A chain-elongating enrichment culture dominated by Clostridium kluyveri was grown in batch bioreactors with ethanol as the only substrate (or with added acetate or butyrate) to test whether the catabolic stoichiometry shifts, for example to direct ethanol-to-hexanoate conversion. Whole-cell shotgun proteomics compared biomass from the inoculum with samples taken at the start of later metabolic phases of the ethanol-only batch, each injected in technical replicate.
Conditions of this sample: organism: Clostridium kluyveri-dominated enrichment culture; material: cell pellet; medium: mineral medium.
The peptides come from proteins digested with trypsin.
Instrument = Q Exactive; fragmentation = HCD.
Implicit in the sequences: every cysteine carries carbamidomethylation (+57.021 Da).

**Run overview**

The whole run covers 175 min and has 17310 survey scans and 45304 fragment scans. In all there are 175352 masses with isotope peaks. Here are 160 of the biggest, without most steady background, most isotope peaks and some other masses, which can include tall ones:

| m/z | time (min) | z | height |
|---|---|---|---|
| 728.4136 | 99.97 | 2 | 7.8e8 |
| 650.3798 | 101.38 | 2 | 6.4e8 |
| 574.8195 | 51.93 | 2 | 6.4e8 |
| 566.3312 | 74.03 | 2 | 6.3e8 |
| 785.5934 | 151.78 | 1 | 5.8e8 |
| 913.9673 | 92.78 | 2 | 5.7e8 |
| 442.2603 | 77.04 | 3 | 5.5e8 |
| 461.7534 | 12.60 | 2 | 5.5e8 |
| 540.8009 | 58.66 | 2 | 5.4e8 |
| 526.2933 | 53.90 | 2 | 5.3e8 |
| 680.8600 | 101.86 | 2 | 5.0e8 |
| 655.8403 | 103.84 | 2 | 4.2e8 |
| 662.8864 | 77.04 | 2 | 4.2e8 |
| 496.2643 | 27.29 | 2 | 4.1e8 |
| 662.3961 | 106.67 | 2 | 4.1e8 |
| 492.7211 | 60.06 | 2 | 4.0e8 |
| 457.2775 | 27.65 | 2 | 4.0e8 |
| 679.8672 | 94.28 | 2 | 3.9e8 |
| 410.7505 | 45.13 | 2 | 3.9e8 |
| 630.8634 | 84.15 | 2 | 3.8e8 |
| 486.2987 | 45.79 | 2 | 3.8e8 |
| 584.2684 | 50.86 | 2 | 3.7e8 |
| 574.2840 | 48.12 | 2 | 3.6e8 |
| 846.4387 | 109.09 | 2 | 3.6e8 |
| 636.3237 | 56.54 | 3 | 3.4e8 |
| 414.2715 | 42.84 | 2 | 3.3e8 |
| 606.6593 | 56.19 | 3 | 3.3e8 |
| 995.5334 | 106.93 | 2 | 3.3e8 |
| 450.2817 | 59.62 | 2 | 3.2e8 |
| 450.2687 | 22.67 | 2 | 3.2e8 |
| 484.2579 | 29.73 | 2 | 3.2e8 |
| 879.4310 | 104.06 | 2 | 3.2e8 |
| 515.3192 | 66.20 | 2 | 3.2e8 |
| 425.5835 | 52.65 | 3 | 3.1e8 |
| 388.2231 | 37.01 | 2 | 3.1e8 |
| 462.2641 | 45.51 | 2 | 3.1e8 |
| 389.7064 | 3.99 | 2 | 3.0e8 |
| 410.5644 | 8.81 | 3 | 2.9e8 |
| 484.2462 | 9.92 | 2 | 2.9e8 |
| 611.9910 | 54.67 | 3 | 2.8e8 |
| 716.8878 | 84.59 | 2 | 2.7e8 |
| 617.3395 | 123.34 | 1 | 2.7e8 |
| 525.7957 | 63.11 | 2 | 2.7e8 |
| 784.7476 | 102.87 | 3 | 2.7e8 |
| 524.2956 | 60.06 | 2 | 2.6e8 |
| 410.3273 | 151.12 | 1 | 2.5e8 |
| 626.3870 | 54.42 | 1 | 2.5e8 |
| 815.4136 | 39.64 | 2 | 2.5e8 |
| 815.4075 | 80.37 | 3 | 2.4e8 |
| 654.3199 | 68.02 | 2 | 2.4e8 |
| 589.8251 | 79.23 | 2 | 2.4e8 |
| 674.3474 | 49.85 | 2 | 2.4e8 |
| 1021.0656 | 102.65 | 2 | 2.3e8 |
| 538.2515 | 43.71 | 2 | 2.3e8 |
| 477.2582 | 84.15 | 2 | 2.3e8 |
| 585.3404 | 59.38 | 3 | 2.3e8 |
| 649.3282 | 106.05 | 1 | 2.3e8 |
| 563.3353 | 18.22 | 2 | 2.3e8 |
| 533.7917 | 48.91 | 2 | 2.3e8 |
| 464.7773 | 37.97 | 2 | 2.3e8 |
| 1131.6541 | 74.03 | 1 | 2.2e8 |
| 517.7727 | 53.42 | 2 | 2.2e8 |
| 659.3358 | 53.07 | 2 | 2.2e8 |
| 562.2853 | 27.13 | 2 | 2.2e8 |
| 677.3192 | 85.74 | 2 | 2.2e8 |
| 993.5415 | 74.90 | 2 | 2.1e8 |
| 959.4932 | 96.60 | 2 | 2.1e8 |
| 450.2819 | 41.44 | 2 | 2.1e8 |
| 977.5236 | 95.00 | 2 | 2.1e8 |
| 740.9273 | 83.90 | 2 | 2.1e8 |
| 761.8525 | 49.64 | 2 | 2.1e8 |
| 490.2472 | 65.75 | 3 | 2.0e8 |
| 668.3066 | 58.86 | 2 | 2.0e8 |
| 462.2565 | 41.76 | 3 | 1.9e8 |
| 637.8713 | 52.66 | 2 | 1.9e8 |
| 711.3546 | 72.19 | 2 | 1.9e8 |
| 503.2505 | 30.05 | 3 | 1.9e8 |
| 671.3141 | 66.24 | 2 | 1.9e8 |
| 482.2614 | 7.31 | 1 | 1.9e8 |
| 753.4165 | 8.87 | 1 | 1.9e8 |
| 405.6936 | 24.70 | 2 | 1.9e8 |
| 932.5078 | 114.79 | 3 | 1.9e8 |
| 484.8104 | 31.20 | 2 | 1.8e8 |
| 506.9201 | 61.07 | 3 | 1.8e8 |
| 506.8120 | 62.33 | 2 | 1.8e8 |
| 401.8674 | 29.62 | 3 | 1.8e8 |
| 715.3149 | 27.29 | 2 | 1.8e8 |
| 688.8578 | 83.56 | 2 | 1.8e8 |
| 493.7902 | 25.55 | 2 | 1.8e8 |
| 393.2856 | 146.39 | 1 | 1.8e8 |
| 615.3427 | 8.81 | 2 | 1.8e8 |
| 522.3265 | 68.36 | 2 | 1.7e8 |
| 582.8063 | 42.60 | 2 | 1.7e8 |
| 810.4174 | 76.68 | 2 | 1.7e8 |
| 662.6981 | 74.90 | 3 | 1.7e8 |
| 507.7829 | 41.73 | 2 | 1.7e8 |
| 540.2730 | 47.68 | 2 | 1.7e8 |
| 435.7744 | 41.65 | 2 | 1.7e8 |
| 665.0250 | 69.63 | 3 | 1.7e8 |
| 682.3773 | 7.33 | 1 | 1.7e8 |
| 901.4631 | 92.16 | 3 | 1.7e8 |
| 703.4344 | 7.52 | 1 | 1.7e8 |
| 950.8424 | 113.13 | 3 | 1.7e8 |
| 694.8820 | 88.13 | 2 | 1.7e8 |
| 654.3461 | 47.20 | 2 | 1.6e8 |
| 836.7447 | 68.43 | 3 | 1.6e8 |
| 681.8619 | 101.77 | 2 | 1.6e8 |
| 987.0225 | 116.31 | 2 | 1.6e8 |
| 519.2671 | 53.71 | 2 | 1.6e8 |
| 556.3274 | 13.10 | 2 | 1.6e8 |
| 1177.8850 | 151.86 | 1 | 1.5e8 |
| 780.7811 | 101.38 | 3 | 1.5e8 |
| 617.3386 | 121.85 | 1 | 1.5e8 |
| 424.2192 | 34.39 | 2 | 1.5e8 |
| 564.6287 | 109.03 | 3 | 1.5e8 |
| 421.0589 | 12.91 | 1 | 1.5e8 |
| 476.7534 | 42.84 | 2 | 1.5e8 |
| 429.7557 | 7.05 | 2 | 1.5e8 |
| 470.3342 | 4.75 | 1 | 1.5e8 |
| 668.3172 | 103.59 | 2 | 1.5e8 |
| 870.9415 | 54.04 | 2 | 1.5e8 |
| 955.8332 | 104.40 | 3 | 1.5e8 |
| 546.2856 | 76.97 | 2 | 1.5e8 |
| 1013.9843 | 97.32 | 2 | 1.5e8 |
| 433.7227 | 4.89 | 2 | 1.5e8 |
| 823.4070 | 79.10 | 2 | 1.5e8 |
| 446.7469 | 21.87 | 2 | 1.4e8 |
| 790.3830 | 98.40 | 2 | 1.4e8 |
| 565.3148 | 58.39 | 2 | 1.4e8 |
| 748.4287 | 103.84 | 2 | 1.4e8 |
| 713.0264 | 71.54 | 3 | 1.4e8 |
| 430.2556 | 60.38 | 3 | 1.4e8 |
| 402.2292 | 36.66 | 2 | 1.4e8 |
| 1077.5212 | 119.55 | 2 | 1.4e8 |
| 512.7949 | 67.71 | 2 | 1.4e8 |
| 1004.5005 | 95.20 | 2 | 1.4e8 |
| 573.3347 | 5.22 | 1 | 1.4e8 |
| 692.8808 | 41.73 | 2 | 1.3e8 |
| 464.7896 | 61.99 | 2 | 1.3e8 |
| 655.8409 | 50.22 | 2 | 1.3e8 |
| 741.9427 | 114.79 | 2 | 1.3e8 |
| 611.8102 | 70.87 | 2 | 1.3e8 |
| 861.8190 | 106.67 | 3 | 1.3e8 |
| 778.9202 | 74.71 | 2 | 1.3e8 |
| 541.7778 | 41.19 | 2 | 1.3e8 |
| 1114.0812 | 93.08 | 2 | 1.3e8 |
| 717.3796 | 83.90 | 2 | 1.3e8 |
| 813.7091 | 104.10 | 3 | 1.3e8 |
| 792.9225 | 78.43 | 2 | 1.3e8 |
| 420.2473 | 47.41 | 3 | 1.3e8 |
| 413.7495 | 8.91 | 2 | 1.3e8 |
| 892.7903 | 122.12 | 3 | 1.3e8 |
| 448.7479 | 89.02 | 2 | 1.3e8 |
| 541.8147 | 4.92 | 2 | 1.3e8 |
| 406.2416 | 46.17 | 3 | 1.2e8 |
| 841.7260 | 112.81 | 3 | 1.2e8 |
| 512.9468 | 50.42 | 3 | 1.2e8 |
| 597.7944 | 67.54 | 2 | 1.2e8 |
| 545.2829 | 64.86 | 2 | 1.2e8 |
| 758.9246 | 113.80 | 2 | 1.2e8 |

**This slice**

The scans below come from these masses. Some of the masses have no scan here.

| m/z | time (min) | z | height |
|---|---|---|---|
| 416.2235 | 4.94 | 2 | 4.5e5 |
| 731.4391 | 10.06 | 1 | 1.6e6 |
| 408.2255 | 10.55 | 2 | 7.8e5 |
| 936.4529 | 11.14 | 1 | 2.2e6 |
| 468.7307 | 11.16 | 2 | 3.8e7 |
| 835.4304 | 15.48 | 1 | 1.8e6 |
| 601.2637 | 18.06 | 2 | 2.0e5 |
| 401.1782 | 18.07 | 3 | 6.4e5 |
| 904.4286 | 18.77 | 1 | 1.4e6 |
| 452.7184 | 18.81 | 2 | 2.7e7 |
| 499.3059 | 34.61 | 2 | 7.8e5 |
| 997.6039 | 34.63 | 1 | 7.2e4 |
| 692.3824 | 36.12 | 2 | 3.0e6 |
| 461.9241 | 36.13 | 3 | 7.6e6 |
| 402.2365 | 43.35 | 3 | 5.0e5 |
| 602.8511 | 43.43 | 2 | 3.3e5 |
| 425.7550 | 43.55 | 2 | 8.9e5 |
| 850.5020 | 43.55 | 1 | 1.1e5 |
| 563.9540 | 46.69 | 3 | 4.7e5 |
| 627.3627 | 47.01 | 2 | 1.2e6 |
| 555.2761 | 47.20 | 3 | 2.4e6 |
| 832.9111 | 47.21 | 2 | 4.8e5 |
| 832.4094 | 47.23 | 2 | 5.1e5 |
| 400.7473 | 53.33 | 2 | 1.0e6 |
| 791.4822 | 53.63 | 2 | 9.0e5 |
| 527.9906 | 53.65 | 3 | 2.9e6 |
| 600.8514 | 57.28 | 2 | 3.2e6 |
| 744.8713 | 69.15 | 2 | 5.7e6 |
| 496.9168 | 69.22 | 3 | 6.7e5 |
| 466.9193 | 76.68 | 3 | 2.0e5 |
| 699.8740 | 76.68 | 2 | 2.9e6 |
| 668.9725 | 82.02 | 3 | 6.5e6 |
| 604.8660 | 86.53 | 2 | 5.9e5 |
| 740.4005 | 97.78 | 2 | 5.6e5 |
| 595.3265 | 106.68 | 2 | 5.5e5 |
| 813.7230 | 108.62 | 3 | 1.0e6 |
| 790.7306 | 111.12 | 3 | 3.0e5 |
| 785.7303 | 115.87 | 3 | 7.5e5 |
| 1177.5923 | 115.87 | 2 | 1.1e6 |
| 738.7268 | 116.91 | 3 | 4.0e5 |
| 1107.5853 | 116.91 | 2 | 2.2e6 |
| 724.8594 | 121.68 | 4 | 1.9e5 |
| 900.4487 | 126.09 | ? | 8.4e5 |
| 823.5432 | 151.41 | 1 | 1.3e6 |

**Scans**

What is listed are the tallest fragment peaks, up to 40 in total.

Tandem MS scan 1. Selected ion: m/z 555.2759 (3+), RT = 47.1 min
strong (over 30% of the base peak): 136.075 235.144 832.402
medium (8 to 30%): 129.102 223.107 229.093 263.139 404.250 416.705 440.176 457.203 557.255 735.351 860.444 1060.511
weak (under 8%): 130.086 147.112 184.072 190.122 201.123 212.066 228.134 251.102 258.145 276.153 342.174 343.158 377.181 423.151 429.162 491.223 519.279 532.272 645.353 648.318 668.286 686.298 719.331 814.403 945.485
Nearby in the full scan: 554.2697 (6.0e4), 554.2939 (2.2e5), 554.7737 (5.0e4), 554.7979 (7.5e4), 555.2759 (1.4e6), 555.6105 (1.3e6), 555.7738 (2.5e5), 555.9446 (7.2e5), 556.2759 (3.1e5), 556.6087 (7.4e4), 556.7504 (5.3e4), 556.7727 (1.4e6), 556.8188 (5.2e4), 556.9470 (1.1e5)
Identified fragments:
m/z 147.112: y1
m/z 276.153: y2
m/z 404.250: y3
m/z 519.279: y4
m/z 648.318: y5
m/z 735.351: y6
m/z 832.402: y7
m/z 416.705: y7^2+
m/z 945.485: y8
m/z 1060.511: y9
m/z 263.139: b2
m/z 377.181: b3
m/z 491.223: b4
m/z 719.331: b6
m/z 129.102: y1-H2O
m/z 130.086: y1-NH3
m/z 258.145: y2-H2O
m/z 814.403: b7-H2O
m/z 235.144: a2
m/z 228.134: internal NL
m/z 229.093: internal NN
m/z 342.174: internal NNL
m/z 343.158: internal NLD
m/z 429.162: internal PSED
m/z 457.203: internal NNLD
m/z 557.255: internal PSEDK
m/z 686.298: internal PSEDKE
m/z 136.075: Y immonium
Top hit: YVNNLDLPSEDKEK
Confidence: secure
Also possible: -

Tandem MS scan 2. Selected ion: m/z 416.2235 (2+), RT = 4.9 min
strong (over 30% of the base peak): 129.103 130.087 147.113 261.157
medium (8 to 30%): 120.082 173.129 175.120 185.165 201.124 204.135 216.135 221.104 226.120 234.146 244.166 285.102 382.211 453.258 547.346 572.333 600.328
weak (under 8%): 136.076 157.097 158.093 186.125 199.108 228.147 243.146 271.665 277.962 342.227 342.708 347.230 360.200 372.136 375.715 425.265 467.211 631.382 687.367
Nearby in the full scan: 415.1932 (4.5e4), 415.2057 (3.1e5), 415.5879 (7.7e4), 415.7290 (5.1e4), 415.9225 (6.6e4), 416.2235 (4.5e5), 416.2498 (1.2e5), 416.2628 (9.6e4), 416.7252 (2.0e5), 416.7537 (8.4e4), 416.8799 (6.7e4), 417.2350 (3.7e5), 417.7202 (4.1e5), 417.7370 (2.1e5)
Identified fragments:
m/z 147.113: y1
m/z 234.146: y2
m/z 347.230: y3
m/z 547.346: y5
m/z 342.708: y6^2+
m/z 285.102: b2
m/z 372.136: b3
m/z 129.103: y1-H2O
m/z 130.087: y1-NH3
m/z 216.135: y2-H2O
m/z 221.104: b2-CH4SO
m/z 467.211: b4-H2O
Top hit: M[Oxidation]HSIISK
Confidence: secure
Also possible: -

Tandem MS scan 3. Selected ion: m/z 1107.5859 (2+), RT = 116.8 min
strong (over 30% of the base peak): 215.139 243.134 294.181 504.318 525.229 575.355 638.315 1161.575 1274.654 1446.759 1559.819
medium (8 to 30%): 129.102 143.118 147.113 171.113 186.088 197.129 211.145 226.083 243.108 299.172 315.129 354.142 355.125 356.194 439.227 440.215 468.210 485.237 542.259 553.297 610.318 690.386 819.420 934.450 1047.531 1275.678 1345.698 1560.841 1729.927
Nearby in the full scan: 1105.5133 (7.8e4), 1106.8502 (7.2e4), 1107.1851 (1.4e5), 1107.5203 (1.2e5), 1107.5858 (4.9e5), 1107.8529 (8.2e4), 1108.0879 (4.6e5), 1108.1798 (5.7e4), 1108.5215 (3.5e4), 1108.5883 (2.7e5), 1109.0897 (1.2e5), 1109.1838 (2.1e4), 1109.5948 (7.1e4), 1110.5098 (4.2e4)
Identified fragments:
m/z 147.113: y1
m/z 294.181: y2
m/z 504.318: y4
m/z 575.355: y5
m/z 690.386: y6
m/z 819.420: y7
m/z 934.450: y8
m/z 1047.531: y9
m/z 1161.575: y10
m/z 1274.654: y11
m/z 1345.698: y12
m/z 1446.759: y13
m/z 1559.819: y14
m/z 1729.927: y16
m/z 171.113: b2
m/z 485.237: b5
m/z 542.259: b6
m/z 129.102: y1-H2O
m/z 468.210: b5-NH3
m/z 525.229: b6-NH3
m/z 638.315: b7-NH3
m/z 143.118: a2
m/z 186.088: internal NA
m/z 197.129: internal IT-H2O
m/z 211.145: internal PI
m/z 215.139: internal IT
m/z 243.108: internal NAG
m/z 243.134: internal IE
m/z 299.172: internal AIN
m/z 315.129: internal ENA
m/z 356.194: internal NAGI
Top hit: GIENAGIITAINIDEDAPIFK
Confidence: secure
Also possible: -

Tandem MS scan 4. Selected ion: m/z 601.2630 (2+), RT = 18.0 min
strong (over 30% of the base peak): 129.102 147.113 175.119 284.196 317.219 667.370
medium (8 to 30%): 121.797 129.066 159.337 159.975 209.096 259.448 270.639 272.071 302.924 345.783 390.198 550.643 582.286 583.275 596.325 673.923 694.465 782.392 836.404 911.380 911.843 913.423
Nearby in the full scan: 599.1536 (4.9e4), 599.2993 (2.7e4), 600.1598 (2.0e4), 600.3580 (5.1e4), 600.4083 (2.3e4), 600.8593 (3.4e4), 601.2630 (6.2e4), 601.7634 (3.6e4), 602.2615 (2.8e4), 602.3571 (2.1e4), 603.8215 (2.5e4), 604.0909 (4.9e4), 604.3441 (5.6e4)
Identified fragments:
m/z 175.119: y1
m/z 596.325: y5
m/z 667.370: y6
m/z 782.392: y7
m/z 913.423: y8
m/z 272.071: b2-NH3
Top hit: QCMDAGNLHR
Confidence: secure
Also possible: -

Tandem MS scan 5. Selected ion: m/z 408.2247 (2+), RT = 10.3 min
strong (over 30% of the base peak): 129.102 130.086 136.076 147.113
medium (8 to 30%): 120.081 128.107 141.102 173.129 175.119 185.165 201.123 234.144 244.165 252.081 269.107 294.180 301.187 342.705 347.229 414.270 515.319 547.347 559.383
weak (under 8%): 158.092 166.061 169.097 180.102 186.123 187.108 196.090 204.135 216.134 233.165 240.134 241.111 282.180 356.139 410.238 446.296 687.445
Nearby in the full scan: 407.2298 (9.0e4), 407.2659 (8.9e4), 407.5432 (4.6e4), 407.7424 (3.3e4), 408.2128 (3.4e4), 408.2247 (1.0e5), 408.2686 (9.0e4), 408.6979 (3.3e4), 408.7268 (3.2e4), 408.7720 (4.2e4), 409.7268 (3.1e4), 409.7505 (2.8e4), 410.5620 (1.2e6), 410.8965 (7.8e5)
Compared with scan 2, the neutral mass is about 16.00 Da lighter. The peaks in common include scan 2's y1, y2, y3, y5 and y6^2+. Moved by the same mass: that scan's b2 to 269.107, b3 to 356.139.
Identified fragments:
m/z 147.113: y1
m/z 234.144: y2
m/z 347.229: y3
m/z 547.347: y5
m/z 342.705: y6^2+
m/z 269.107: b2
m/z 356.139: b3
m/z 129.102: y1-H2O
m/z 130.086: y1-NH3
m/z 216.134: y2-H2O
m/z 241.111: a2
Top hit: MHSIISK
Confidence: secure
Also possible: -

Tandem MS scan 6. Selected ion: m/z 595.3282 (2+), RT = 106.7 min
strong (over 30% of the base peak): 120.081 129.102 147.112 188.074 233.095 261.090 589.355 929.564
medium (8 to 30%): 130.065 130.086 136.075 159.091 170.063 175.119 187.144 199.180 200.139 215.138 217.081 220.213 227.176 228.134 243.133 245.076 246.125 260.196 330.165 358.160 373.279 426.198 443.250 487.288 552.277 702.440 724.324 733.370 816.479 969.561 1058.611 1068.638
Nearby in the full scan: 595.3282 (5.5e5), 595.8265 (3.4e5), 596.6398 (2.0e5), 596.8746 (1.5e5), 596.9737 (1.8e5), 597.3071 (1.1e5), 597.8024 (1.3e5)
Identified fragments:
m/z 147.112: y1
m/z 260.196: y2
m/z 373.279: y3
m/z 589.355: y5
m/z 702.440: y6
m/z 816.479: y7
m/z 929.564: y8
m/z 1058.611: y9
m/z 261.090: b2
m/z 129.102: y1-H2O
m/z 130.086: y1-NH3
m/z 233.095: a2
m/z 199.180: internal LL-CO
m/z 200.139: internal LN-CO
m/z 215.138: internal EL-CO
m/z 217.081: internal SE
m/z 227.176: internal LL
m/z 228.134: internal LN
m/z 243.133: internal EL
m/z 330.165: internal ISE
m/z 443.250: internal ISEL
Top hit: MELNISELLK
Confidence: secure
Also possible: -

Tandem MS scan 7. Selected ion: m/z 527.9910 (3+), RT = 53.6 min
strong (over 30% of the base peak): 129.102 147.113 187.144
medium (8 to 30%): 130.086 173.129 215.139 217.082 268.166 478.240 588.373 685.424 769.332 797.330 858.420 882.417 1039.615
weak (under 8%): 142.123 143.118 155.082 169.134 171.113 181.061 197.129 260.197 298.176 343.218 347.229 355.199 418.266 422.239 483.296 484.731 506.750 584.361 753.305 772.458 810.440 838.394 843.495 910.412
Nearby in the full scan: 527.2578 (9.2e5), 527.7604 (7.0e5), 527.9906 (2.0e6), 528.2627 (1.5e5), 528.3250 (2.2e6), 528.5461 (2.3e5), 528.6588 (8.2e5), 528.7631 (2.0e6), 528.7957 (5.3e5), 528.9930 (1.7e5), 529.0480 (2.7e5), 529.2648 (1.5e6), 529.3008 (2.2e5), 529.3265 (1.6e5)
Identified fragments:
m/z 147.113: y1
m/z 347.229: y3
m/z 418.266: y4
m/z 588.373: y6
m/z 685.424: y7
m/z 343.218: y7^2+
m/z 772.458: y8
m/z 843.495: y9
m/z 1039.615: y11
m/z 584.361: y12^2+
m/z 215.139: b2
m/z 129.102: y1-H2O
m/z 130.086: y1-NH3
m/z 197.129: b2-H2O
m/z 298.176: b3-H2O
m/z 187.144: a2
m/z 143.118: internal VA-CO
m/z 155.082: internal PG
m/z 171.113: internal VA
m/z 268.166: internal PVA
m/z 355.199: internal PVAS
Top hit: TITVKPVASPGIATVK
Confidence: secure
Also possible: -

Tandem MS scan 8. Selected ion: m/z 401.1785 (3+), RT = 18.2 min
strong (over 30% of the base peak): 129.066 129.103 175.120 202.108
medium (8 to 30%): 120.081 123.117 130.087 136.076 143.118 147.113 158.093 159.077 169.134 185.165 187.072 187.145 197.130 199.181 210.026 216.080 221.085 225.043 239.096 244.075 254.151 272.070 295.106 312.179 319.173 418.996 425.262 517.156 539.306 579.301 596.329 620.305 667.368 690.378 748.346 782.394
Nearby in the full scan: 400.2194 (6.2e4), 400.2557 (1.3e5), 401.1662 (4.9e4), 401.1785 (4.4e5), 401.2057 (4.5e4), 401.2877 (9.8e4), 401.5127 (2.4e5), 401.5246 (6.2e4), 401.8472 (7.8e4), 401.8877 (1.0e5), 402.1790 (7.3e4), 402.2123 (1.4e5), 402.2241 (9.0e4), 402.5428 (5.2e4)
The same neutral mass as scan 4, at another charge and at about the same time. The peaks in common include that scan's y1, y5, y6 and y7.
Identified fragments:
m/z 175.120: y1
m/z 312.179: y2
m/z 425.262: y3
m/z 539.306: y4
m/z 596.329: y5
m/z 667.368: y6
m/z 782.394: y7
m/z 158.093: y1-NH3
m/z 579.301: y5-NH3
m/z 272.070: b2-NH3
m/z 517.156: b4-H2O
Top hit: QCMDAGNLHR
Confidence: secure
Also possible: -

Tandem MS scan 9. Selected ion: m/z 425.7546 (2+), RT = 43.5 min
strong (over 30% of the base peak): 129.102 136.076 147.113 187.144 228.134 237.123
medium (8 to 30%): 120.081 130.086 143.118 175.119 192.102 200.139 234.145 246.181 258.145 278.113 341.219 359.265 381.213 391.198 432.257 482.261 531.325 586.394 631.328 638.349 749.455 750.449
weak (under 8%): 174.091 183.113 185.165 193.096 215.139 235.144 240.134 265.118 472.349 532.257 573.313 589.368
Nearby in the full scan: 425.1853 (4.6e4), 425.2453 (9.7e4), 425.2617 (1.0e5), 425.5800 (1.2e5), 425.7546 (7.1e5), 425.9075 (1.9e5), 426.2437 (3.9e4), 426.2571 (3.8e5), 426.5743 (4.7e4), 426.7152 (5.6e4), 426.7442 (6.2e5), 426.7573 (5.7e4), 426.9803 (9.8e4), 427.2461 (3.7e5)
Identified fragments:
m/z 147.113: y1
m/z 246.181: y2
m/z 359.265: y3
m/z 472.349: y4
m/z 586.394: y5
m/z 749.455: y6
m/z 265.118: b2
m/z 129.102: y1-H2O
m/z 130.086: y1-NH3
m/z 237.123: a2
m/z 200.139: internal NL-CO
m/z 228.134: internal NL
m/z 278.113: internal YN
m/z 341.219: internal NLI
m/z 391.198: internal YNL
m/z 136.076: Y immonium
Top hit: TYNLIVK
Confidence: secure
Also possible: -

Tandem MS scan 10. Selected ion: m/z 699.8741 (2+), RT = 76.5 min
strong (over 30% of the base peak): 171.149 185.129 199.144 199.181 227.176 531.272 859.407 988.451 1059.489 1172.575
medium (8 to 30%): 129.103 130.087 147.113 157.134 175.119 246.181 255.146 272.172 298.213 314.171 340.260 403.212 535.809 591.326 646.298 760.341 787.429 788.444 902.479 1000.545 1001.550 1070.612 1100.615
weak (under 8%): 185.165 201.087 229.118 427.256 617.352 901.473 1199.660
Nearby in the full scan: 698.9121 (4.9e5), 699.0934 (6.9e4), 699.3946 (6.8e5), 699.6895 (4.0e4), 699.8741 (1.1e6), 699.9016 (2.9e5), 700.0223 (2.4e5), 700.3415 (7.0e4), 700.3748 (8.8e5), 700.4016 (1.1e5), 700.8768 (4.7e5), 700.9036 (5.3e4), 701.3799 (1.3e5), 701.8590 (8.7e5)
Identified fragments:
m/z 175.119: y1
m/z 272.172: y2
m/z 403.212: y3
m/z 531.272: y4
m/z 646.298: y5
m/z 760.341: y6
m/z 859.407: y7
m/z 988.451: y8
m/z 1059.489: y9
m/z 1172.575: y10
m/z 227.176: b2
m/z 340.260: b3
m/z 255.146: y2-NH3
m/z 199.181: a2
m/z 201.087: internal AE
m/z 229.118: internal EV
m/z 314.171: internal IAE
m/z 427.256: internal IIAE
Top hit: LIIAEVNDQMPR
Confidence: secure
Also possible: -
Looks chimeric with: ALIVVNPEVTSVR (2+, m/z 698.91): b2 185.129, b3 298.213, y7 787.429, y8 901.473, y9 1000.545

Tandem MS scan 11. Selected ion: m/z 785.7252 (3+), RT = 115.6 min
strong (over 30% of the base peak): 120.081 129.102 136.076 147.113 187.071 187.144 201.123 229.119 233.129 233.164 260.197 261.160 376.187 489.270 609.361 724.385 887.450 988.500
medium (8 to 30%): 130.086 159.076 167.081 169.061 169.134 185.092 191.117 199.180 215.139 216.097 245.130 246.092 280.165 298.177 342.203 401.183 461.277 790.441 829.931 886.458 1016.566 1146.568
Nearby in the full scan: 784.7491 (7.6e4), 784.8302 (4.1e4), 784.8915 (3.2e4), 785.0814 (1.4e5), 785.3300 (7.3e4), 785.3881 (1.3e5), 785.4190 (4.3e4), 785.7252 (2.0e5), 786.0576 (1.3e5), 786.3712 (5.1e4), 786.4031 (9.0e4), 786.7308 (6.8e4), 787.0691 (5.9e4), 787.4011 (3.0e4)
Identified fragments:
m/z 147.113: y1
m/z 260.197: y2
m/z 609.361: y5
m/z 724.385: y6
m/z 887.450: y7
m/z 988.500: y8
m/z 1146.568: y10
m/z 261.160: b2
m/z 376.187: b3
m/z 489.270: b4
m/z 129.102: y1-H2O
m/z 130.086: y1-NH3
m/z 233.164: a2
m/z 461.277: a4
m/z 159.076: internal GT
m/z 201.123: internal DI-CO
m/z 216.097: internal NT
m/z 229.119: internal DI
m/z 245.130: internal IM
m/z 246.092: internal MN
m/z 342.203: internal DII
m/z 120.081: F immonium
m/z 136.076: Y immonium
Top hit: IFDIIMNTPYGTTYN[Deamidated]SYVIK as its M+1 isotope
Confidence: probable
Also possible: -

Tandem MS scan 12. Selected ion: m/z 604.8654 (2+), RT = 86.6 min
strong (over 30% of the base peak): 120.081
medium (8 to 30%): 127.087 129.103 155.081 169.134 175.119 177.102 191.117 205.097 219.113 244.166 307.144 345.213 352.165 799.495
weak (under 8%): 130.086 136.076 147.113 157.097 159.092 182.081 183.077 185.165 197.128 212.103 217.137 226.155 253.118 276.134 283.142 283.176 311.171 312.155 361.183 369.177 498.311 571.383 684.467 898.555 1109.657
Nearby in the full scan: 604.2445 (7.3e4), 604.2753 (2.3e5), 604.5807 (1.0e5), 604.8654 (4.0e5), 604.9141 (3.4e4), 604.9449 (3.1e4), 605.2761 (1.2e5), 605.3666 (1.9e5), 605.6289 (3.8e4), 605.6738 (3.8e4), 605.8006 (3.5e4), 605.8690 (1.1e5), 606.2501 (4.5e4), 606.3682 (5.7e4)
Identified fragments:
m/z 147.113: y1
m/z 244.166: y2
m/z 345.213: y3
m/z 571.383: y5
m/z 684.467: y6
m/z 799.495: y7
m/z 898.555: y8
m/z 498.311: y9^2+
m/z 1109.657: y11
m/z 157.097: b2
m/z 311.171: b4
m/z 130.086: y1-NH3
m/z 226.155: y2-H2O
m/z 129.103: a2
m/z 283.176: a4
m/z 212.103: internal GGP
m/z 312.155: internal PVD
m/z 369.177: internal GPVD
Top hit: VGGPVDILLTPK
Confidence: secure
Also possible: -

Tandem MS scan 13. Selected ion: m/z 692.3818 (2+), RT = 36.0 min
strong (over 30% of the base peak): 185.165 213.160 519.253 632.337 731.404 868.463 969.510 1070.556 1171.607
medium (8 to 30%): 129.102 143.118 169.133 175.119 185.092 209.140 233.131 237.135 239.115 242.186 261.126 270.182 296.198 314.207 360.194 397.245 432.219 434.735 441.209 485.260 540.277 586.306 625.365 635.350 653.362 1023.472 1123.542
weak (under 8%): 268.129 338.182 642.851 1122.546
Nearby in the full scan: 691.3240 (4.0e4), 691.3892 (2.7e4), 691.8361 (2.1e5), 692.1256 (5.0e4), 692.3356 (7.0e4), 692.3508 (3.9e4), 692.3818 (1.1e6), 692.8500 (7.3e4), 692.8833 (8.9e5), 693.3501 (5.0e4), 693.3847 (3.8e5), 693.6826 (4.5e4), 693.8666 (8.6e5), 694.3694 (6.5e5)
Identified fragments:
m/z 175.119: y1
m/z 432.219: y4
m/z 519.253: y5
m/z 632.337: y6
m/z 731.404: y7
m/z 868.463: y8
m/z 434.735: y8^2+
m/z 969.510: y9
m/z 485.260: y9^2+
m/z 1070.556: y10
m/z 1171.607: y11
m/z 586.306: y11^2+
m/z 642.851: y12^2+
m/z 213.160: b2
m/z 314.207: b3
m/z 653.362: b6
m/z 296.198: b3-H2O
m/z 397.245: b4-H2O
m/z 635.350: b6-H2O
m/z 185.165: a2
m/z 625.365: a6
m/z 209.140: internal HV-CO
m/z 237.135: internal HV
m/z 239.115: internal TH
m/z 338.182: internal THV
m/z 441.209: internal TTTH
Top hit: VLTTTHVLSGAER
Confidence: secure
Also possible: -

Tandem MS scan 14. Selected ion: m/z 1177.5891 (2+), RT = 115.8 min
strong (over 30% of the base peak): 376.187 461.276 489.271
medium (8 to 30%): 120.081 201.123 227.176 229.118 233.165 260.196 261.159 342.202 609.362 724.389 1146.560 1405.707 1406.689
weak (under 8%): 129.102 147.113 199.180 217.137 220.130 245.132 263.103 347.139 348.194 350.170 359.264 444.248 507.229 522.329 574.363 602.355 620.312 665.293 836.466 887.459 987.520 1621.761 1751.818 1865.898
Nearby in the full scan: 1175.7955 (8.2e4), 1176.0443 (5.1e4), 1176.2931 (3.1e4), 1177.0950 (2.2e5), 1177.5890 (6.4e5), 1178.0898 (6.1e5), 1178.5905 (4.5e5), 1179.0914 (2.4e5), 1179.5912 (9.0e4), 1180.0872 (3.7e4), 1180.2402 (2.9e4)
Identified fragments:
m/z 147.113: y1
m/z 260.196: y2
m/z 359.264: y3
m/z 522.329: y4
m/z 609.362: y5
m/z 724.389: y6
m/z 887.459: y7
m/z 1146.560: y10
m/z 1406.689: y12
m/z 1621.761: y14
m/z 1865.898: y16
m/z 261.159: b2
m/z 376.187: b3
m/z 489.271: b4
m/z 602.355: b5
m/z 129.102: y1-H2O
m/z 233.165: a2
m/z 348.194: a3
m/z 461.276: a4
m/z 574.363: a5
m/z 199.180: internal II-CO
m/z 201.123: internal DI-CO
m/z 217.137: internal IM-CO
m/z 227.176: internal II
m/z 229.118: internal DI
m/z 245.132: internal IM
m/z 263.103: internal FD
m/z 342.202: internal DII
m/z 347.139: internal MNT
m/z 350.170: internal SYV
m/z 120.081: F immonium
Top hit: IFDIIMNTPYGTTYN[Deamidated]SYVIK
Confidence: secure
Also possible: -

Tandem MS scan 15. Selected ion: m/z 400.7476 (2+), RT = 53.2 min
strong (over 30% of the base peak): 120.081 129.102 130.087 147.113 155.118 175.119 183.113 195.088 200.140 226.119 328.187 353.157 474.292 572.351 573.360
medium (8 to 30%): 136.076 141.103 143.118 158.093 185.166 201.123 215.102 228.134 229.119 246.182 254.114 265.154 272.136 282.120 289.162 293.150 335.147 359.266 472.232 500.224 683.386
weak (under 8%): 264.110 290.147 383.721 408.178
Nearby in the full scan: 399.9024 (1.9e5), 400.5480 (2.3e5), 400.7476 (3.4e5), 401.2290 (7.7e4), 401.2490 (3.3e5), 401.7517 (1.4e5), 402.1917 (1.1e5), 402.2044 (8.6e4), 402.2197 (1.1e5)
Identified fragments:
m/z 147.113: y1
m/z 246.182: y2
m/z 359.266: y3
m/z 474.292: y4
m/z 573.360: y5
m/z 228.134: b2
m/z 129.102: y1-H2O
m/z 130.087: y1-NH3
m/z 200.140: a2
m/z 328.187: internal IVD
Top hit: NIVDLVK
Confidence: probable
Also possible: -

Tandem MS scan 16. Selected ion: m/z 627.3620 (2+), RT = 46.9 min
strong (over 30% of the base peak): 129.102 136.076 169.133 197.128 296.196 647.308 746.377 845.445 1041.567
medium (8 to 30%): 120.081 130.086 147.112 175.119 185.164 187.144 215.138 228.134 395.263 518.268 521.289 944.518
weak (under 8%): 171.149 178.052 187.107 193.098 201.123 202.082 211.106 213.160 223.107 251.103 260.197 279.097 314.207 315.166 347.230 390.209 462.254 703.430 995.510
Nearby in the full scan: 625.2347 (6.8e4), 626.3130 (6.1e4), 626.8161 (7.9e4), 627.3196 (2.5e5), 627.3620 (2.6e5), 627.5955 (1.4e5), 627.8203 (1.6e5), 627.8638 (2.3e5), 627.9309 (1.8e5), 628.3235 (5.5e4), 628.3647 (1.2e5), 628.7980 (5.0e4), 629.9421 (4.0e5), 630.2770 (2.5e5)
Identified fragments:
m/z 175.119: y1
m/z 390.209: y3
m/z 518.268: y4
m/z 647.308: y5
m/z 746.377: y6
m/z 845.445: y7
m/z 944.518: y8
m/z 1041.567: y9
m/z 521.289: y9^2+
m/z 213.160: b2
m/z 185.164: a2
m/z 296.196: internal VPV
m/z 395.263: internal VPVV
Top hit: LVPVVVEQTNR
Confidence: secure
Also possible: -

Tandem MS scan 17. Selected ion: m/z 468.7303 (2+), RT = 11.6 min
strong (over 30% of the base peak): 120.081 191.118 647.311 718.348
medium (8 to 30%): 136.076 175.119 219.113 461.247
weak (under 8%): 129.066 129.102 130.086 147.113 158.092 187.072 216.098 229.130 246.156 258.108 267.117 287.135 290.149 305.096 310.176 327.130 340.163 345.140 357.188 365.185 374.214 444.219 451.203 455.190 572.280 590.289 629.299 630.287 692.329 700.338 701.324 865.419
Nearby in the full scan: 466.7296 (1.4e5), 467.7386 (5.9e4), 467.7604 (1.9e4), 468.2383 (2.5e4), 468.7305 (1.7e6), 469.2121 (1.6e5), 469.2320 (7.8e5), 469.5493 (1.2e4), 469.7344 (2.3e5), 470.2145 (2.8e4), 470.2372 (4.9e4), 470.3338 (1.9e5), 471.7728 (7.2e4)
Identified fragments:
m/z 175.119: y1
m/z 246.156: y2
m/z 374.214: y3
m/z 461.247: y4
m/z 590.289: y5
m/z 647.311: y6
m/z 718.348: y7
m/z 865.419: y8
m/z 219.113: b2
m/z 290.149: b3
m/z 158.092: y1-NH3
m/z 229.130: y2-NH3
m/z 357.188: y3-NH3
m/z 444.219: y4-NH3
m/z 572.280: y5-H2O
m/z 287.135: y5-NH3^2+
m/z 629.299: y6-H2O
m/z 630.287: y6-NH3
m/z 700.338: y7-H2O
m/z 701.324: y7-NH3
m/z 191.118: a2
m/z 129.066: internal AG
m/z 187.072: internal GE
m/z 216.098: internal SQ
m/z 258.108: internal AGE
m/z 327.130: internal ESQ-H2O
m/z 345.140: internal ESQ
m/z 120.081: F immonium
Top hit: AFAGESQAR
Confidence: secure
Also possible: -

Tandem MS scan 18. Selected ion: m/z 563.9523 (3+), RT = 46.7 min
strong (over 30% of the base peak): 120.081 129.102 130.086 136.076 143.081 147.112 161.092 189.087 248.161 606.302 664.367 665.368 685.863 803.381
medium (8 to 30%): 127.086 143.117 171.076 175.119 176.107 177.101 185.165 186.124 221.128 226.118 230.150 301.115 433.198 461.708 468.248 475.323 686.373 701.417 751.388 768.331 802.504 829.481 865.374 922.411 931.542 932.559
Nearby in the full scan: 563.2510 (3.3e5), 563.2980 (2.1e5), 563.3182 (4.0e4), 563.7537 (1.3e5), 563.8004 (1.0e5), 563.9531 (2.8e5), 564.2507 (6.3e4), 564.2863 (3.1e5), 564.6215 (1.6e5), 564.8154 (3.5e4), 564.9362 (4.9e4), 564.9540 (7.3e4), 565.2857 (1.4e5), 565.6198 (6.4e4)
Identified fragments:
m/z 147.112: y1
m/z 248.161: y2
m/z 475.323: y4
m/z 802.504: y7
m/z 931.542: y8
m/z 685.863: y13^2+
m/z 751.388: y14^2+
m/z 189.087: b2
m/z 129.102: y1-H2O
m/z 130.086: y1-NH3
m/z 230.150: y2-H2O
m/z 171.076: b2-H2O
m/z 161.092: a2
Top hit: STMGSASHELVDKVTK
Confidence: probable
Also possible: -

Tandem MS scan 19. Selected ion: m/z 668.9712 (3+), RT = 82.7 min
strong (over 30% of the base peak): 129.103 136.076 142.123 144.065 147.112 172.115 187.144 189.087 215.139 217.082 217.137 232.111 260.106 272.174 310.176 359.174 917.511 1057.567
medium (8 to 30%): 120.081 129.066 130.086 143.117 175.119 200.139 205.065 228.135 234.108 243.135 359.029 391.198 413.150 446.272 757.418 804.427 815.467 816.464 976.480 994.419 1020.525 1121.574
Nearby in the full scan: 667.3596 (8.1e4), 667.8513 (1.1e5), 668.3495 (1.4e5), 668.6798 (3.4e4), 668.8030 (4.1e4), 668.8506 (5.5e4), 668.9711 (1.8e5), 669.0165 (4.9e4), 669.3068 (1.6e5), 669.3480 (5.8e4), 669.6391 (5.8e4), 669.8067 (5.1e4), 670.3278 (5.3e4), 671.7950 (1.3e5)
Identified fragments: nothing assigned
Top hit: none found

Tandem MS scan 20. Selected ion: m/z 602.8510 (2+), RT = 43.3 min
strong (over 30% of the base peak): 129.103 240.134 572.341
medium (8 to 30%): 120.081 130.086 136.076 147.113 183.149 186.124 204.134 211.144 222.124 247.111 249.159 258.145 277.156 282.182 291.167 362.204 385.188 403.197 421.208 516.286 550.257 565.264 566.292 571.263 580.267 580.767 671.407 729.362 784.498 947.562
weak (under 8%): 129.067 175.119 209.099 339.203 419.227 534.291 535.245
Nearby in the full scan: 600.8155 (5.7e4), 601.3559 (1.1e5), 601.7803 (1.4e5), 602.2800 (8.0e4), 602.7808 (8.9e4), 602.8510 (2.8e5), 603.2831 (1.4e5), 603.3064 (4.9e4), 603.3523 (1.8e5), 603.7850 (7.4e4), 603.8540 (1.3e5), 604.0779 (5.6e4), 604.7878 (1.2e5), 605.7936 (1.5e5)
Identified fragments:
m/z 147.113: y1
m/z 204.134: y2
m/z 291.167: y3
m/z 362.204: y4
m/z 572.341: y6
m/z 671.407: y7
m/z 784.498: y8
m/z 947.562: y9
m/z 258.145: b2
m/z 421.208: b3
m/z 534.291: b4
m/z 129.103: y1-H2O
m/z 130.086: y1-NH3
m/z 186.124: y2-H2O
m/z 240.134: b2-H2O
m/z 403.197: b3-H2O
m/z 516.286: b4-H2O
m/z 183.149: internal PL-CO
m/z 211.144: internal PL
m/z 249.159: internal YL-CO
m/z 277.156: internal YL
m/z 282.182: internal PLA
m/z 136.076: Y immonium
Top hit: EKYLVPLASGK
Confidence: secure
Also possible: -

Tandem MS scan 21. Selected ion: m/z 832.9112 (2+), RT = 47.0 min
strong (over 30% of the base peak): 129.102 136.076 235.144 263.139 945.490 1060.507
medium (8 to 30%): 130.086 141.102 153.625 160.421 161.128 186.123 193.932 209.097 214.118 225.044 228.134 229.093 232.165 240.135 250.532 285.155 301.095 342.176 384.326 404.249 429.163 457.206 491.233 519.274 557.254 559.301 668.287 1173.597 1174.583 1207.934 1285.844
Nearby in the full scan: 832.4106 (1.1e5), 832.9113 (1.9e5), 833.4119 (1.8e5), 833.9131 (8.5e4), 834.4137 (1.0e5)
Identified fragments:
m/z 404.249: y3
m/z 519.274: y4
m/z 945.490: y8
m/z 1060.507: y9
m/z 1173.597: y10
m/z 263.139: b2
m/z 491.233: b4
m/z 129.102: y1-H2O
m/z 130.086: y1-NH3
m/z 235.144: a2
m/z 186.123: internal VN-CO
m/z 214.118: internal VN
m/z 228.134: internal NL
m/z 229.093: internal NN
m/z 342.176: internal NNL
m/z 429.163: internal PSED
m/z 457.206: internal NNLD
m/z 557.254: internal PSEDK
m/z 136.076: Y immonium
Top hit: YVNNLDLPSEDKEK as its M+1 isotope
Confidence: probable
Also possible: -

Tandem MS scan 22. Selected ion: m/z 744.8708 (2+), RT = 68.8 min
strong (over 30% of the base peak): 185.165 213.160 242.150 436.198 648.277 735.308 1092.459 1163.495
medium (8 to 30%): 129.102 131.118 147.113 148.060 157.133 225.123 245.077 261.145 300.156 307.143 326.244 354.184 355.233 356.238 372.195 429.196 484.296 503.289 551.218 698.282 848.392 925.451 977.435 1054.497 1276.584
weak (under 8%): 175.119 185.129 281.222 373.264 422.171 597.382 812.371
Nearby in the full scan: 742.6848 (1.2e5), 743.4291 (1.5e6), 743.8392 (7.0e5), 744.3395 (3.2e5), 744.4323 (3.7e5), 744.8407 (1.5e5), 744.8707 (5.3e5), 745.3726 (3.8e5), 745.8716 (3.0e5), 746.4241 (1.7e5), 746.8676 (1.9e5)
Identified fragments:
m/z 175.119: y1
m/z 436.198: y3
m/z 648.277: y5
m/z 735.308: y6
m/z 848.392: y7
m/z 977.435: y8
m/z 1092.459: y9
m/z 1163.495: y10
m/z 1276.584: y11
m/z 213.160: b2
m/z 326.244: b3
m/z 185.165: a2
m/z 157.133: internal LA-CO
m/z 185.129: internal LA
m/z 245.077: internal DE
m/z 300.156: internal LAD
m/z 429.196: internal LADE
Top hit: IVLADEISPDTCR
Confidence: secure
Also possible: -

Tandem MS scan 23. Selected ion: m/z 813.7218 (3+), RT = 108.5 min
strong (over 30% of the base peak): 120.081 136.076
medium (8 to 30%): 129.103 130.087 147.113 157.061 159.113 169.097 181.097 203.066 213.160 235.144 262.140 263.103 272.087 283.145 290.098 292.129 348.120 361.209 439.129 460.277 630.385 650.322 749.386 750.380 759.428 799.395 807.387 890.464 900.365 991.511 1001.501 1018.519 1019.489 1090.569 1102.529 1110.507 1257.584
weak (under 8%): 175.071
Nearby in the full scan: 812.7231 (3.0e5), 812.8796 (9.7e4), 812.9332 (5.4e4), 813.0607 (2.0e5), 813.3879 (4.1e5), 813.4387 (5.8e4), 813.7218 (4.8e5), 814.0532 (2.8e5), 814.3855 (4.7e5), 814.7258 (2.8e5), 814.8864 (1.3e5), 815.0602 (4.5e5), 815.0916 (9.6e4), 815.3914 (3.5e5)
Identified fragments:
m/z 147.113: y1
m/z 262.140: y2
m/z 361.209: y3
m/z 460.277: y4
m/z 630.385: y6
m/z 759.428: y7
m/z 890.464: y8
m/z 1018.519: y9
m/z 203.066: b2
m/z 290.098: b3
m/z 900.365: b9
m/z 1110.507: b11
m/z 1257.584: b12
m/z 129.103: y1-H2O
m/z 130.087: y1-NH3
m/z 1001.501: y9-NH3
m/z 272.087: b3-H2O
m/z 175.071: a2
m/z 807.387: p-H2O^3+
m/z 213.160: internal LV
m/z 292.129: internal YQ
m/z 120.081: F immonium
m/z 136.076: Y immonium
Top hit: SDSVDATHSPIFYQMEGLVVDK as its M+1 isotope
Confidence: secure
Also possible: -

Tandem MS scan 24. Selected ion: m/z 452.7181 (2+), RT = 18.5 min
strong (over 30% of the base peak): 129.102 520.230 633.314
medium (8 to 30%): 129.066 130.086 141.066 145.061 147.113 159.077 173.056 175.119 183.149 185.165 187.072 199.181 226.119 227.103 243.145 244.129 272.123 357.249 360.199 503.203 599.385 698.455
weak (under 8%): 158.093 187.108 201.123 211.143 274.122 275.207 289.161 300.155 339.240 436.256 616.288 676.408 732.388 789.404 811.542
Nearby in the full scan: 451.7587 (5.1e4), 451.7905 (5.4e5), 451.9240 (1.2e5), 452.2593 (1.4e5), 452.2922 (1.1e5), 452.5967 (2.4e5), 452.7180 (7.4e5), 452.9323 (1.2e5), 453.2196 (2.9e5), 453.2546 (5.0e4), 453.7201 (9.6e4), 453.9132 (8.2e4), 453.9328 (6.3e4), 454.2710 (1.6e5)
Identified fragments:
m/z 175.119: y1
m/z 289.161: y2
m/z 360.199: y3
m/z 520.230: y4
m/z 633.314: y5
m/z 732.388: y6
m/z 789.404: y7
m/z 173.056: b2
m/z 272.123: b3
m/z 158.093: y1-NH3
m/z 503.203: y4-NH3
m/z 145.061: a2
m/z 244.129: a3
m/z 274.122: internal IC
Top hit: N[Deamidated]GVICANR
Confidence: secure
Also possible: -

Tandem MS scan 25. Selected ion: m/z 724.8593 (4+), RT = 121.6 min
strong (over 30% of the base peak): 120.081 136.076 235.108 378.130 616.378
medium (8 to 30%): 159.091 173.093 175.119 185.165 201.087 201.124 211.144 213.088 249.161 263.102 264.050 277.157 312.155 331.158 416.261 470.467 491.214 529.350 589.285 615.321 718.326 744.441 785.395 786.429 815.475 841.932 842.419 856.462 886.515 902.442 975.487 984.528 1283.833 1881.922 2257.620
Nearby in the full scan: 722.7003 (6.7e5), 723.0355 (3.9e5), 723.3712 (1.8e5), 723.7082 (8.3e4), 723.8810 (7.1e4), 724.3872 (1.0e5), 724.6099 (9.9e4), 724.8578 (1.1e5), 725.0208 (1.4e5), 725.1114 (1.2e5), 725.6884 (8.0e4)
Identified fragments:
m/z 175.119: y1
m/z 589.285: y5
m/z 718.326: y6
m/z 902.442: y8
m/z 201.087: b2
m/z 173.093: a2
m/z 120.081: F immonium
m/z 136.076: Y immonium
Top hit: EALYIVEQGFATAEEVDKAIEYGHGR as its M+1 isotope
Confidence: uncertain
Also possible: -

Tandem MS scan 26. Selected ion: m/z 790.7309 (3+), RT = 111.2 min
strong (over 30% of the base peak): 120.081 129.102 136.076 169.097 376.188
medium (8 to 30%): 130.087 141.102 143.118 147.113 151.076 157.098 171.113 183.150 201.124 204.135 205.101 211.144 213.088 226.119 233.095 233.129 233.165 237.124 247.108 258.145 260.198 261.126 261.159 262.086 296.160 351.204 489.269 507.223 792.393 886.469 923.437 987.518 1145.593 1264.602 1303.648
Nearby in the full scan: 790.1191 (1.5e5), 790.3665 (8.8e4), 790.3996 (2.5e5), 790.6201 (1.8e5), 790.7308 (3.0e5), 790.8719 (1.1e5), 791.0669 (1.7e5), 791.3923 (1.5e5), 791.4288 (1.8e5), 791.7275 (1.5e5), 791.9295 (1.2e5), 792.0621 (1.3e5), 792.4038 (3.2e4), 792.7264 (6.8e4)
Identified fragments:
m/z 147.113: y1
m/z 260.198: y2
m/z 886.469: y7
m/z 987.518: y8
m/z 1145.593: y10
m/z 261.159: b2
m/z 376.188: b3
m/z 489.269: b4
m/z 129.102: y1-H2O
m/z 130.087: y1-NH3
m/z 1264.602: b11-NH3
m/z 233.165: a2
m/z 261.126: internal IM[Oxidation]
m/z 262.086: internal M[Oxidation]N
m/z 120.081: F immonium
m/z 136.076: Y immonium
Top hit: IFDIIM[Oxidation]NTPYGTTYNSYVIK as its M+1 isotope
Confidence: probable
Also possible: -

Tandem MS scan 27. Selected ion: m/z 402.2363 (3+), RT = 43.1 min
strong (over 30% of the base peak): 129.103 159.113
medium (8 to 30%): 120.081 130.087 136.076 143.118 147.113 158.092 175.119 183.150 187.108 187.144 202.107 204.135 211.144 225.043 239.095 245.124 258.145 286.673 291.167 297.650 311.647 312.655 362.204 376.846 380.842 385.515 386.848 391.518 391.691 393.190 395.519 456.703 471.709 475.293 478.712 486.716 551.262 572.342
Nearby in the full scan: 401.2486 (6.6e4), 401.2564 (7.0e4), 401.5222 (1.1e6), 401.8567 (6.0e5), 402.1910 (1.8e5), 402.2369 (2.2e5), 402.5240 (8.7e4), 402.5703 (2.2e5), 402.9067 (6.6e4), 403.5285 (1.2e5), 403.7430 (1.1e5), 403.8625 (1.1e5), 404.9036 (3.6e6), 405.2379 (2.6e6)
The same neutral mass as scan 20, at another charge and at about the same time. Recurring here: that scan's b2, y1, y2, y3, y4 and y6.
Identified fragments:
m/z 147.113: y1
m/z 204.135: y2
m/z 291.167: y3
m/z 362.204: y4
m/z 475.293: y5
m/z 572.342: y6
m/z 286.673: y6^2+
m/z 258.145: b2
m/z 129.103: y1-H2O
m/z 130.087: y1-NH3
m/z 187.108: y2-NH3
m/z 136.076: Y immonium
Top hit: EKYLVPLASGK
Confidence: secure
Also possible: -

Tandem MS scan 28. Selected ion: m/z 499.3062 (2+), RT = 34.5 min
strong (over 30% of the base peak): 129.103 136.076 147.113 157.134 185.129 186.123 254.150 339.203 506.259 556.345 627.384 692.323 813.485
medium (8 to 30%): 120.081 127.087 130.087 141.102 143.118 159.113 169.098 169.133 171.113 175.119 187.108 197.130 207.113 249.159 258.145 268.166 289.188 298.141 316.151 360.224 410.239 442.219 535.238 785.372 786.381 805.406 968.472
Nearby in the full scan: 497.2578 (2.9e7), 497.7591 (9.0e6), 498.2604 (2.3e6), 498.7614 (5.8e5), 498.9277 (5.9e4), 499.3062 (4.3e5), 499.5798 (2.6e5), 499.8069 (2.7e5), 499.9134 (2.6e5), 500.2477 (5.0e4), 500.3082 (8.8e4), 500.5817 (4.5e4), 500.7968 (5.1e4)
Identified fragments:
m/z 147.113: y1
m/z 289.188: y3
m/z 360.224: y4
m/z 556.345: y6
m/z 627.384: y7
m/z 813.485: y9
m/z 185.129: b2
m/z 129.103: y1-H2O
m/z 130.087: y1-NH3
m/z 254.150: b3-H2O
m/z 157.134: a2
m/z 258.145: internal SVA
m/z 268.166: internal VAP
m/z 339.203: internal APVA
m/z 410.239: internal PVAAA
Top hit: ALSVAPVAAAK
Confidence: secure
Also possible: -

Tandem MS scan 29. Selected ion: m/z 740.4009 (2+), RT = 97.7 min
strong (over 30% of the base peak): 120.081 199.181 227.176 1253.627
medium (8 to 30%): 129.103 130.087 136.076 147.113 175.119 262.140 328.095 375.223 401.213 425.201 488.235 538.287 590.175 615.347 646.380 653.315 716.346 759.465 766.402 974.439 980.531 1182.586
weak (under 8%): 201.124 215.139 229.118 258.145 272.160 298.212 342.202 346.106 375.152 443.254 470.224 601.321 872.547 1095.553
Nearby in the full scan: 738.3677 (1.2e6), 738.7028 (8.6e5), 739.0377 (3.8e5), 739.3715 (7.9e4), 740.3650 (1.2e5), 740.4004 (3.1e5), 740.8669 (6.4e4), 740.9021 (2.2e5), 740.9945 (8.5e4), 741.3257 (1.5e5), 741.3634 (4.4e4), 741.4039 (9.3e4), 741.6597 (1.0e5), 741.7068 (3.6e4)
Identified fragments:
m/z 147.113: y1
m/z 262.140: y2
m/z 425.201: y3
m/z 538.287: y4
m/z 653.315: y5
m/z 766.402: y6
m/z 980.531: y8
m/z 1095.553: y9
m/z 1182.586: y10
m/z 1253.627: y11
m/z 227.176: b2
m/z 298.212: b3
m/z 601.321: b6
m/z 129.103: y1-H2O
m/z 130.087: y1-NH3
m/z 199.181: a2
m/z 201.124: internal ID-CO
m/z 215.139: internal TL
m/z 229.118: internal ID
m/z 272.160: internal IAS
m/z 342.202: internal LID
m/z 375.152: internal ASDT
m/z 443.254: internal DTLI
m/z 136.076: Y immonium
Top hit: IIASDTLIDIYDK
Confidence: secure
Also possible: -

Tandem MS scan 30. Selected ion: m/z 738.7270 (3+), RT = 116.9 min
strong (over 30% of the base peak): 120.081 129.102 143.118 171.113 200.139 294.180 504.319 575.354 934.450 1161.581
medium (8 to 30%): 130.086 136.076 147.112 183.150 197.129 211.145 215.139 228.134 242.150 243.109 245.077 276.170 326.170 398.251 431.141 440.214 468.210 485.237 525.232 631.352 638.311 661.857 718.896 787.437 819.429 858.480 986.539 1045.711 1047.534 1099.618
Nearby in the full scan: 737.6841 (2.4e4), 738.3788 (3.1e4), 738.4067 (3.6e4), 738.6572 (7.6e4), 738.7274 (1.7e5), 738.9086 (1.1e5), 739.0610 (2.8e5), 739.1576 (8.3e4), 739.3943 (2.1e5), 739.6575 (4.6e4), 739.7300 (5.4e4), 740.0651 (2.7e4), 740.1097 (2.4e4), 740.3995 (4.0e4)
The same neutral mass as scan 3, at another charge and at about the same time. The peaks in common include that scan's y1, y2, y4, y5, y7, y8, y9 and y10.
Identified fragments:
m/z 147.112: y1
m/z 294.180: y2
m/z 504.319: y4
m/z 575.354: y5
m/z 819.429: y7
m/z 934.450: y8
m/z 1047.534: y9
m/z 1161.581: y10
m/z 171.113: b2
m/z 485.237: b5
m/z 129.102: y1-H2O
m/z 130.086: y1-NH3
m/z 276.170: y2-H2O
m/z 468.210: b5-NH3
m/z 525.232: b6-NH3
m/z 638.311: b7-NH3
m/z 143.118: a2
m/z 183.150: internal PI-CO
m/z 197.129: internal IT-H2O
m/z 200.139: internal IN-CO
m/z 211.145: internal PI
m/z 215.139: internal IT
m/z 228.134: internal IN
m/z 242.150: internal AGI
m/z 243.109: internal NAG
m/z 245.077: internal DE
m/z 431.141: internal DEDA
m/z 120.081: F immonium
Top hit: GIENAGIITAINIDEDAPIFK
Confidence: secure
Also possible: -

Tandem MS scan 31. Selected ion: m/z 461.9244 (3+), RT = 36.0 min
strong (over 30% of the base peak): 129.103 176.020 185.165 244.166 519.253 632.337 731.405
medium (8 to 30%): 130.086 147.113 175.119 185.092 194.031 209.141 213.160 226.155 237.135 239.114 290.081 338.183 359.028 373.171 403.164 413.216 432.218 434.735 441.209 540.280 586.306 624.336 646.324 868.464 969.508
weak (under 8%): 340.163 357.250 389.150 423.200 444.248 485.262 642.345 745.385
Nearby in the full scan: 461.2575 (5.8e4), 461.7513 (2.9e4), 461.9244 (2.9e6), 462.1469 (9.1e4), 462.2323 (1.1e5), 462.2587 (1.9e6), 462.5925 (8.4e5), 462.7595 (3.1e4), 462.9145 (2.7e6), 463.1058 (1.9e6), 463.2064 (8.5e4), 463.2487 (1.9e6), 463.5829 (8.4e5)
The same neutral mass as scan 13, in a different charge state and at about the same time. The peaks in common include scan 13's y5, y6, y7, y8, y8^2+, y9, y9^2+ and y11^2+.
Identified fragments:
m/z 175.119: y1
m/z 432.218: y4
m/z 519.253: y5
m/z 632.337: y6
m/z 731.405: y7
m/z 868.464: y8
m/z 434.735: y8^2+
m/z 969.508: y9
m/z 485.262: y9^2+
m/z 586.306: y11^2+
m/z 213.160: b2
m/z 185.165: a2
m/z 209.141: internal HV-CO
m/z 237.135: internal HV
m/z 239.114: internal TH
m/z 338.183: internal THV
m/z 340.163: internal TTH
m/z 441.209: internal TTTH
Top hit: VLTTTHVLSGAER
Confidence: secure
Also possible: -

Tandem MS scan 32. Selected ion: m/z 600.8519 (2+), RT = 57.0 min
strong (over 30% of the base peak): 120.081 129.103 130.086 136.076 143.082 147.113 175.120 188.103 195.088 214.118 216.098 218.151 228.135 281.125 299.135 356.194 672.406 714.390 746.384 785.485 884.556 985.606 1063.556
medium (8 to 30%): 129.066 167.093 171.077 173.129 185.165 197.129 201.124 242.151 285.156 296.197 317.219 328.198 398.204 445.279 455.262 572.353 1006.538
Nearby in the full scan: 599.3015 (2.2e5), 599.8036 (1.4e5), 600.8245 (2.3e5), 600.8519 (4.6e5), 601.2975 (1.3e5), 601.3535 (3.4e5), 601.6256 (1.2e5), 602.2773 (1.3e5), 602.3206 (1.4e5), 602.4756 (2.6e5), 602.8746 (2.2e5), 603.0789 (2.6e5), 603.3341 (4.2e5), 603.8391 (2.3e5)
Identified fragments:
m/z 147.113: y1
m/z 218.151: y2
m/z 317.219: y3
m/z 445.279: y4
m/z 672.406: y6
m/z 785.485: y7
m/z 884.556: y8
m/z 985.606: y9
m/z 216.098: b2
m/z 129.103: y1-H2O
m/z 130.086: y1-NH3
m/z 201.124: y2-NH3
m/z 299.135: b3-H2O
m/z 398.204: b4-H2O
m/z 188.103: a2
m/z 356.194: internal NLQ
m/z 455.262: internal NLQV
Top hit: NTTVLNLQVAK
Confidence: secure
Also possible: -

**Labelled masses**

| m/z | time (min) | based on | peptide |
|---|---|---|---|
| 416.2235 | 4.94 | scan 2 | M[Oxidation]HSIISK |
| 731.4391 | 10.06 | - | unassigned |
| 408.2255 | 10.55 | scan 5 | MHSIISK |
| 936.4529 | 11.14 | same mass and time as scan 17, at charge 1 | AFAGESQAR |
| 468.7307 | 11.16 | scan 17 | AFAGESQAR |
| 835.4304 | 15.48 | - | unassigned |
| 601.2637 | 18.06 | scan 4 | QCMDAGNLHR |
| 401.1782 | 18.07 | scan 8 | QCMDAGNLHR |
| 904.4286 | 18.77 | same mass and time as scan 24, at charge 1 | N[Deamidated]GVICANR |
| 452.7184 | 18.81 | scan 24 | N[Deamidated]GVICANR |
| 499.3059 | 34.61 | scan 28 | ALSVAPVAAAK |
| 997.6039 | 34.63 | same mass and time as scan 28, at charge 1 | ALSVAPVAAAK |
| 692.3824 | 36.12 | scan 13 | VLTTTHVLSGAER |
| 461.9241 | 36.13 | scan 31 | VLTTTHVLSGAER |
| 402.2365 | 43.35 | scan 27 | EKYLVPLASGK |
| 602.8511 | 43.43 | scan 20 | EKYLVPLASGK |
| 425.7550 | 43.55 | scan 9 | TYNLIVK |
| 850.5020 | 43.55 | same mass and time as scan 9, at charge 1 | TYNLIVK |
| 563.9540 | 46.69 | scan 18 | STMGSASHELVDKVTK |
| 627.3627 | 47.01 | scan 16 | LVPVVVEQTNR |
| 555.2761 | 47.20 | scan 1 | YVNNLDLPSEDKEK |
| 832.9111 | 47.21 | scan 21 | YVNNLDLPSEDKEK as its M+1 isotope |
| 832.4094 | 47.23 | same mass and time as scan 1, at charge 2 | YVNNLDLPSEDKEK |
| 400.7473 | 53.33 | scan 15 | NIVDLVK |
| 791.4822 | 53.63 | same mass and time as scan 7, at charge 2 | TITVKPVASPGIATVK |
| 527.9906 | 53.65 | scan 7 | TITVKPVASPGIATVK |
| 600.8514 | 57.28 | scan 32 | NTTVLNLQVAK |
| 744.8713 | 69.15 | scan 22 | IVLADEISPDTCR |
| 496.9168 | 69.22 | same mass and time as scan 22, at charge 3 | IVLADEISPDTCR |
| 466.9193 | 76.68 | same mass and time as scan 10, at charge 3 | LIIAEVNDQMPR |
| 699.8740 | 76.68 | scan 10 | LIIAEVNDQMPR |
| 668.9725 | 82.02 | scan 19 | unassigned |
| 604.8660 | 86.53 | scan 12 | VGGPVDILLTPK |
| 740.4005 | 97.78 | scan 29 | IIASDTLIDIYDK |
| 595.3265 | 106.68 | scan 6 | MELNISELLK |
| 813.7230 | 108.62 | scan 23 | SDSVDATHSPIFYQMEGLVVDK as its M+1 isotope |
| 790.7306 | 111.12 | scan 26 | IFDIIM[Oxidation]NTPYGTTYNSYVIK as its M+1 isotope |
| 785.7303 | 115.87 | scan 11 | IFDIIMNTPYGTTYN[Deamidated]SYVIK as its M+1 isotope |
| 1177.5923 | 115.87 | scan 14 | IFDIIMNTPYGTTYN[Deamidated]SYVIK |
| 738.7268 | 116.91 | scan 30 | GIENAGIITAINIDEDAPIFK |
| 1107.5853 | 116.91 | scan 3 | GIENAGIITAINIDEDAPIFK |
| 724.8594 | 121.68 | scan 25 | EALYIVEQGFATAEEVDKAIEYGHGR as its M+1 isotope (uncertain) |
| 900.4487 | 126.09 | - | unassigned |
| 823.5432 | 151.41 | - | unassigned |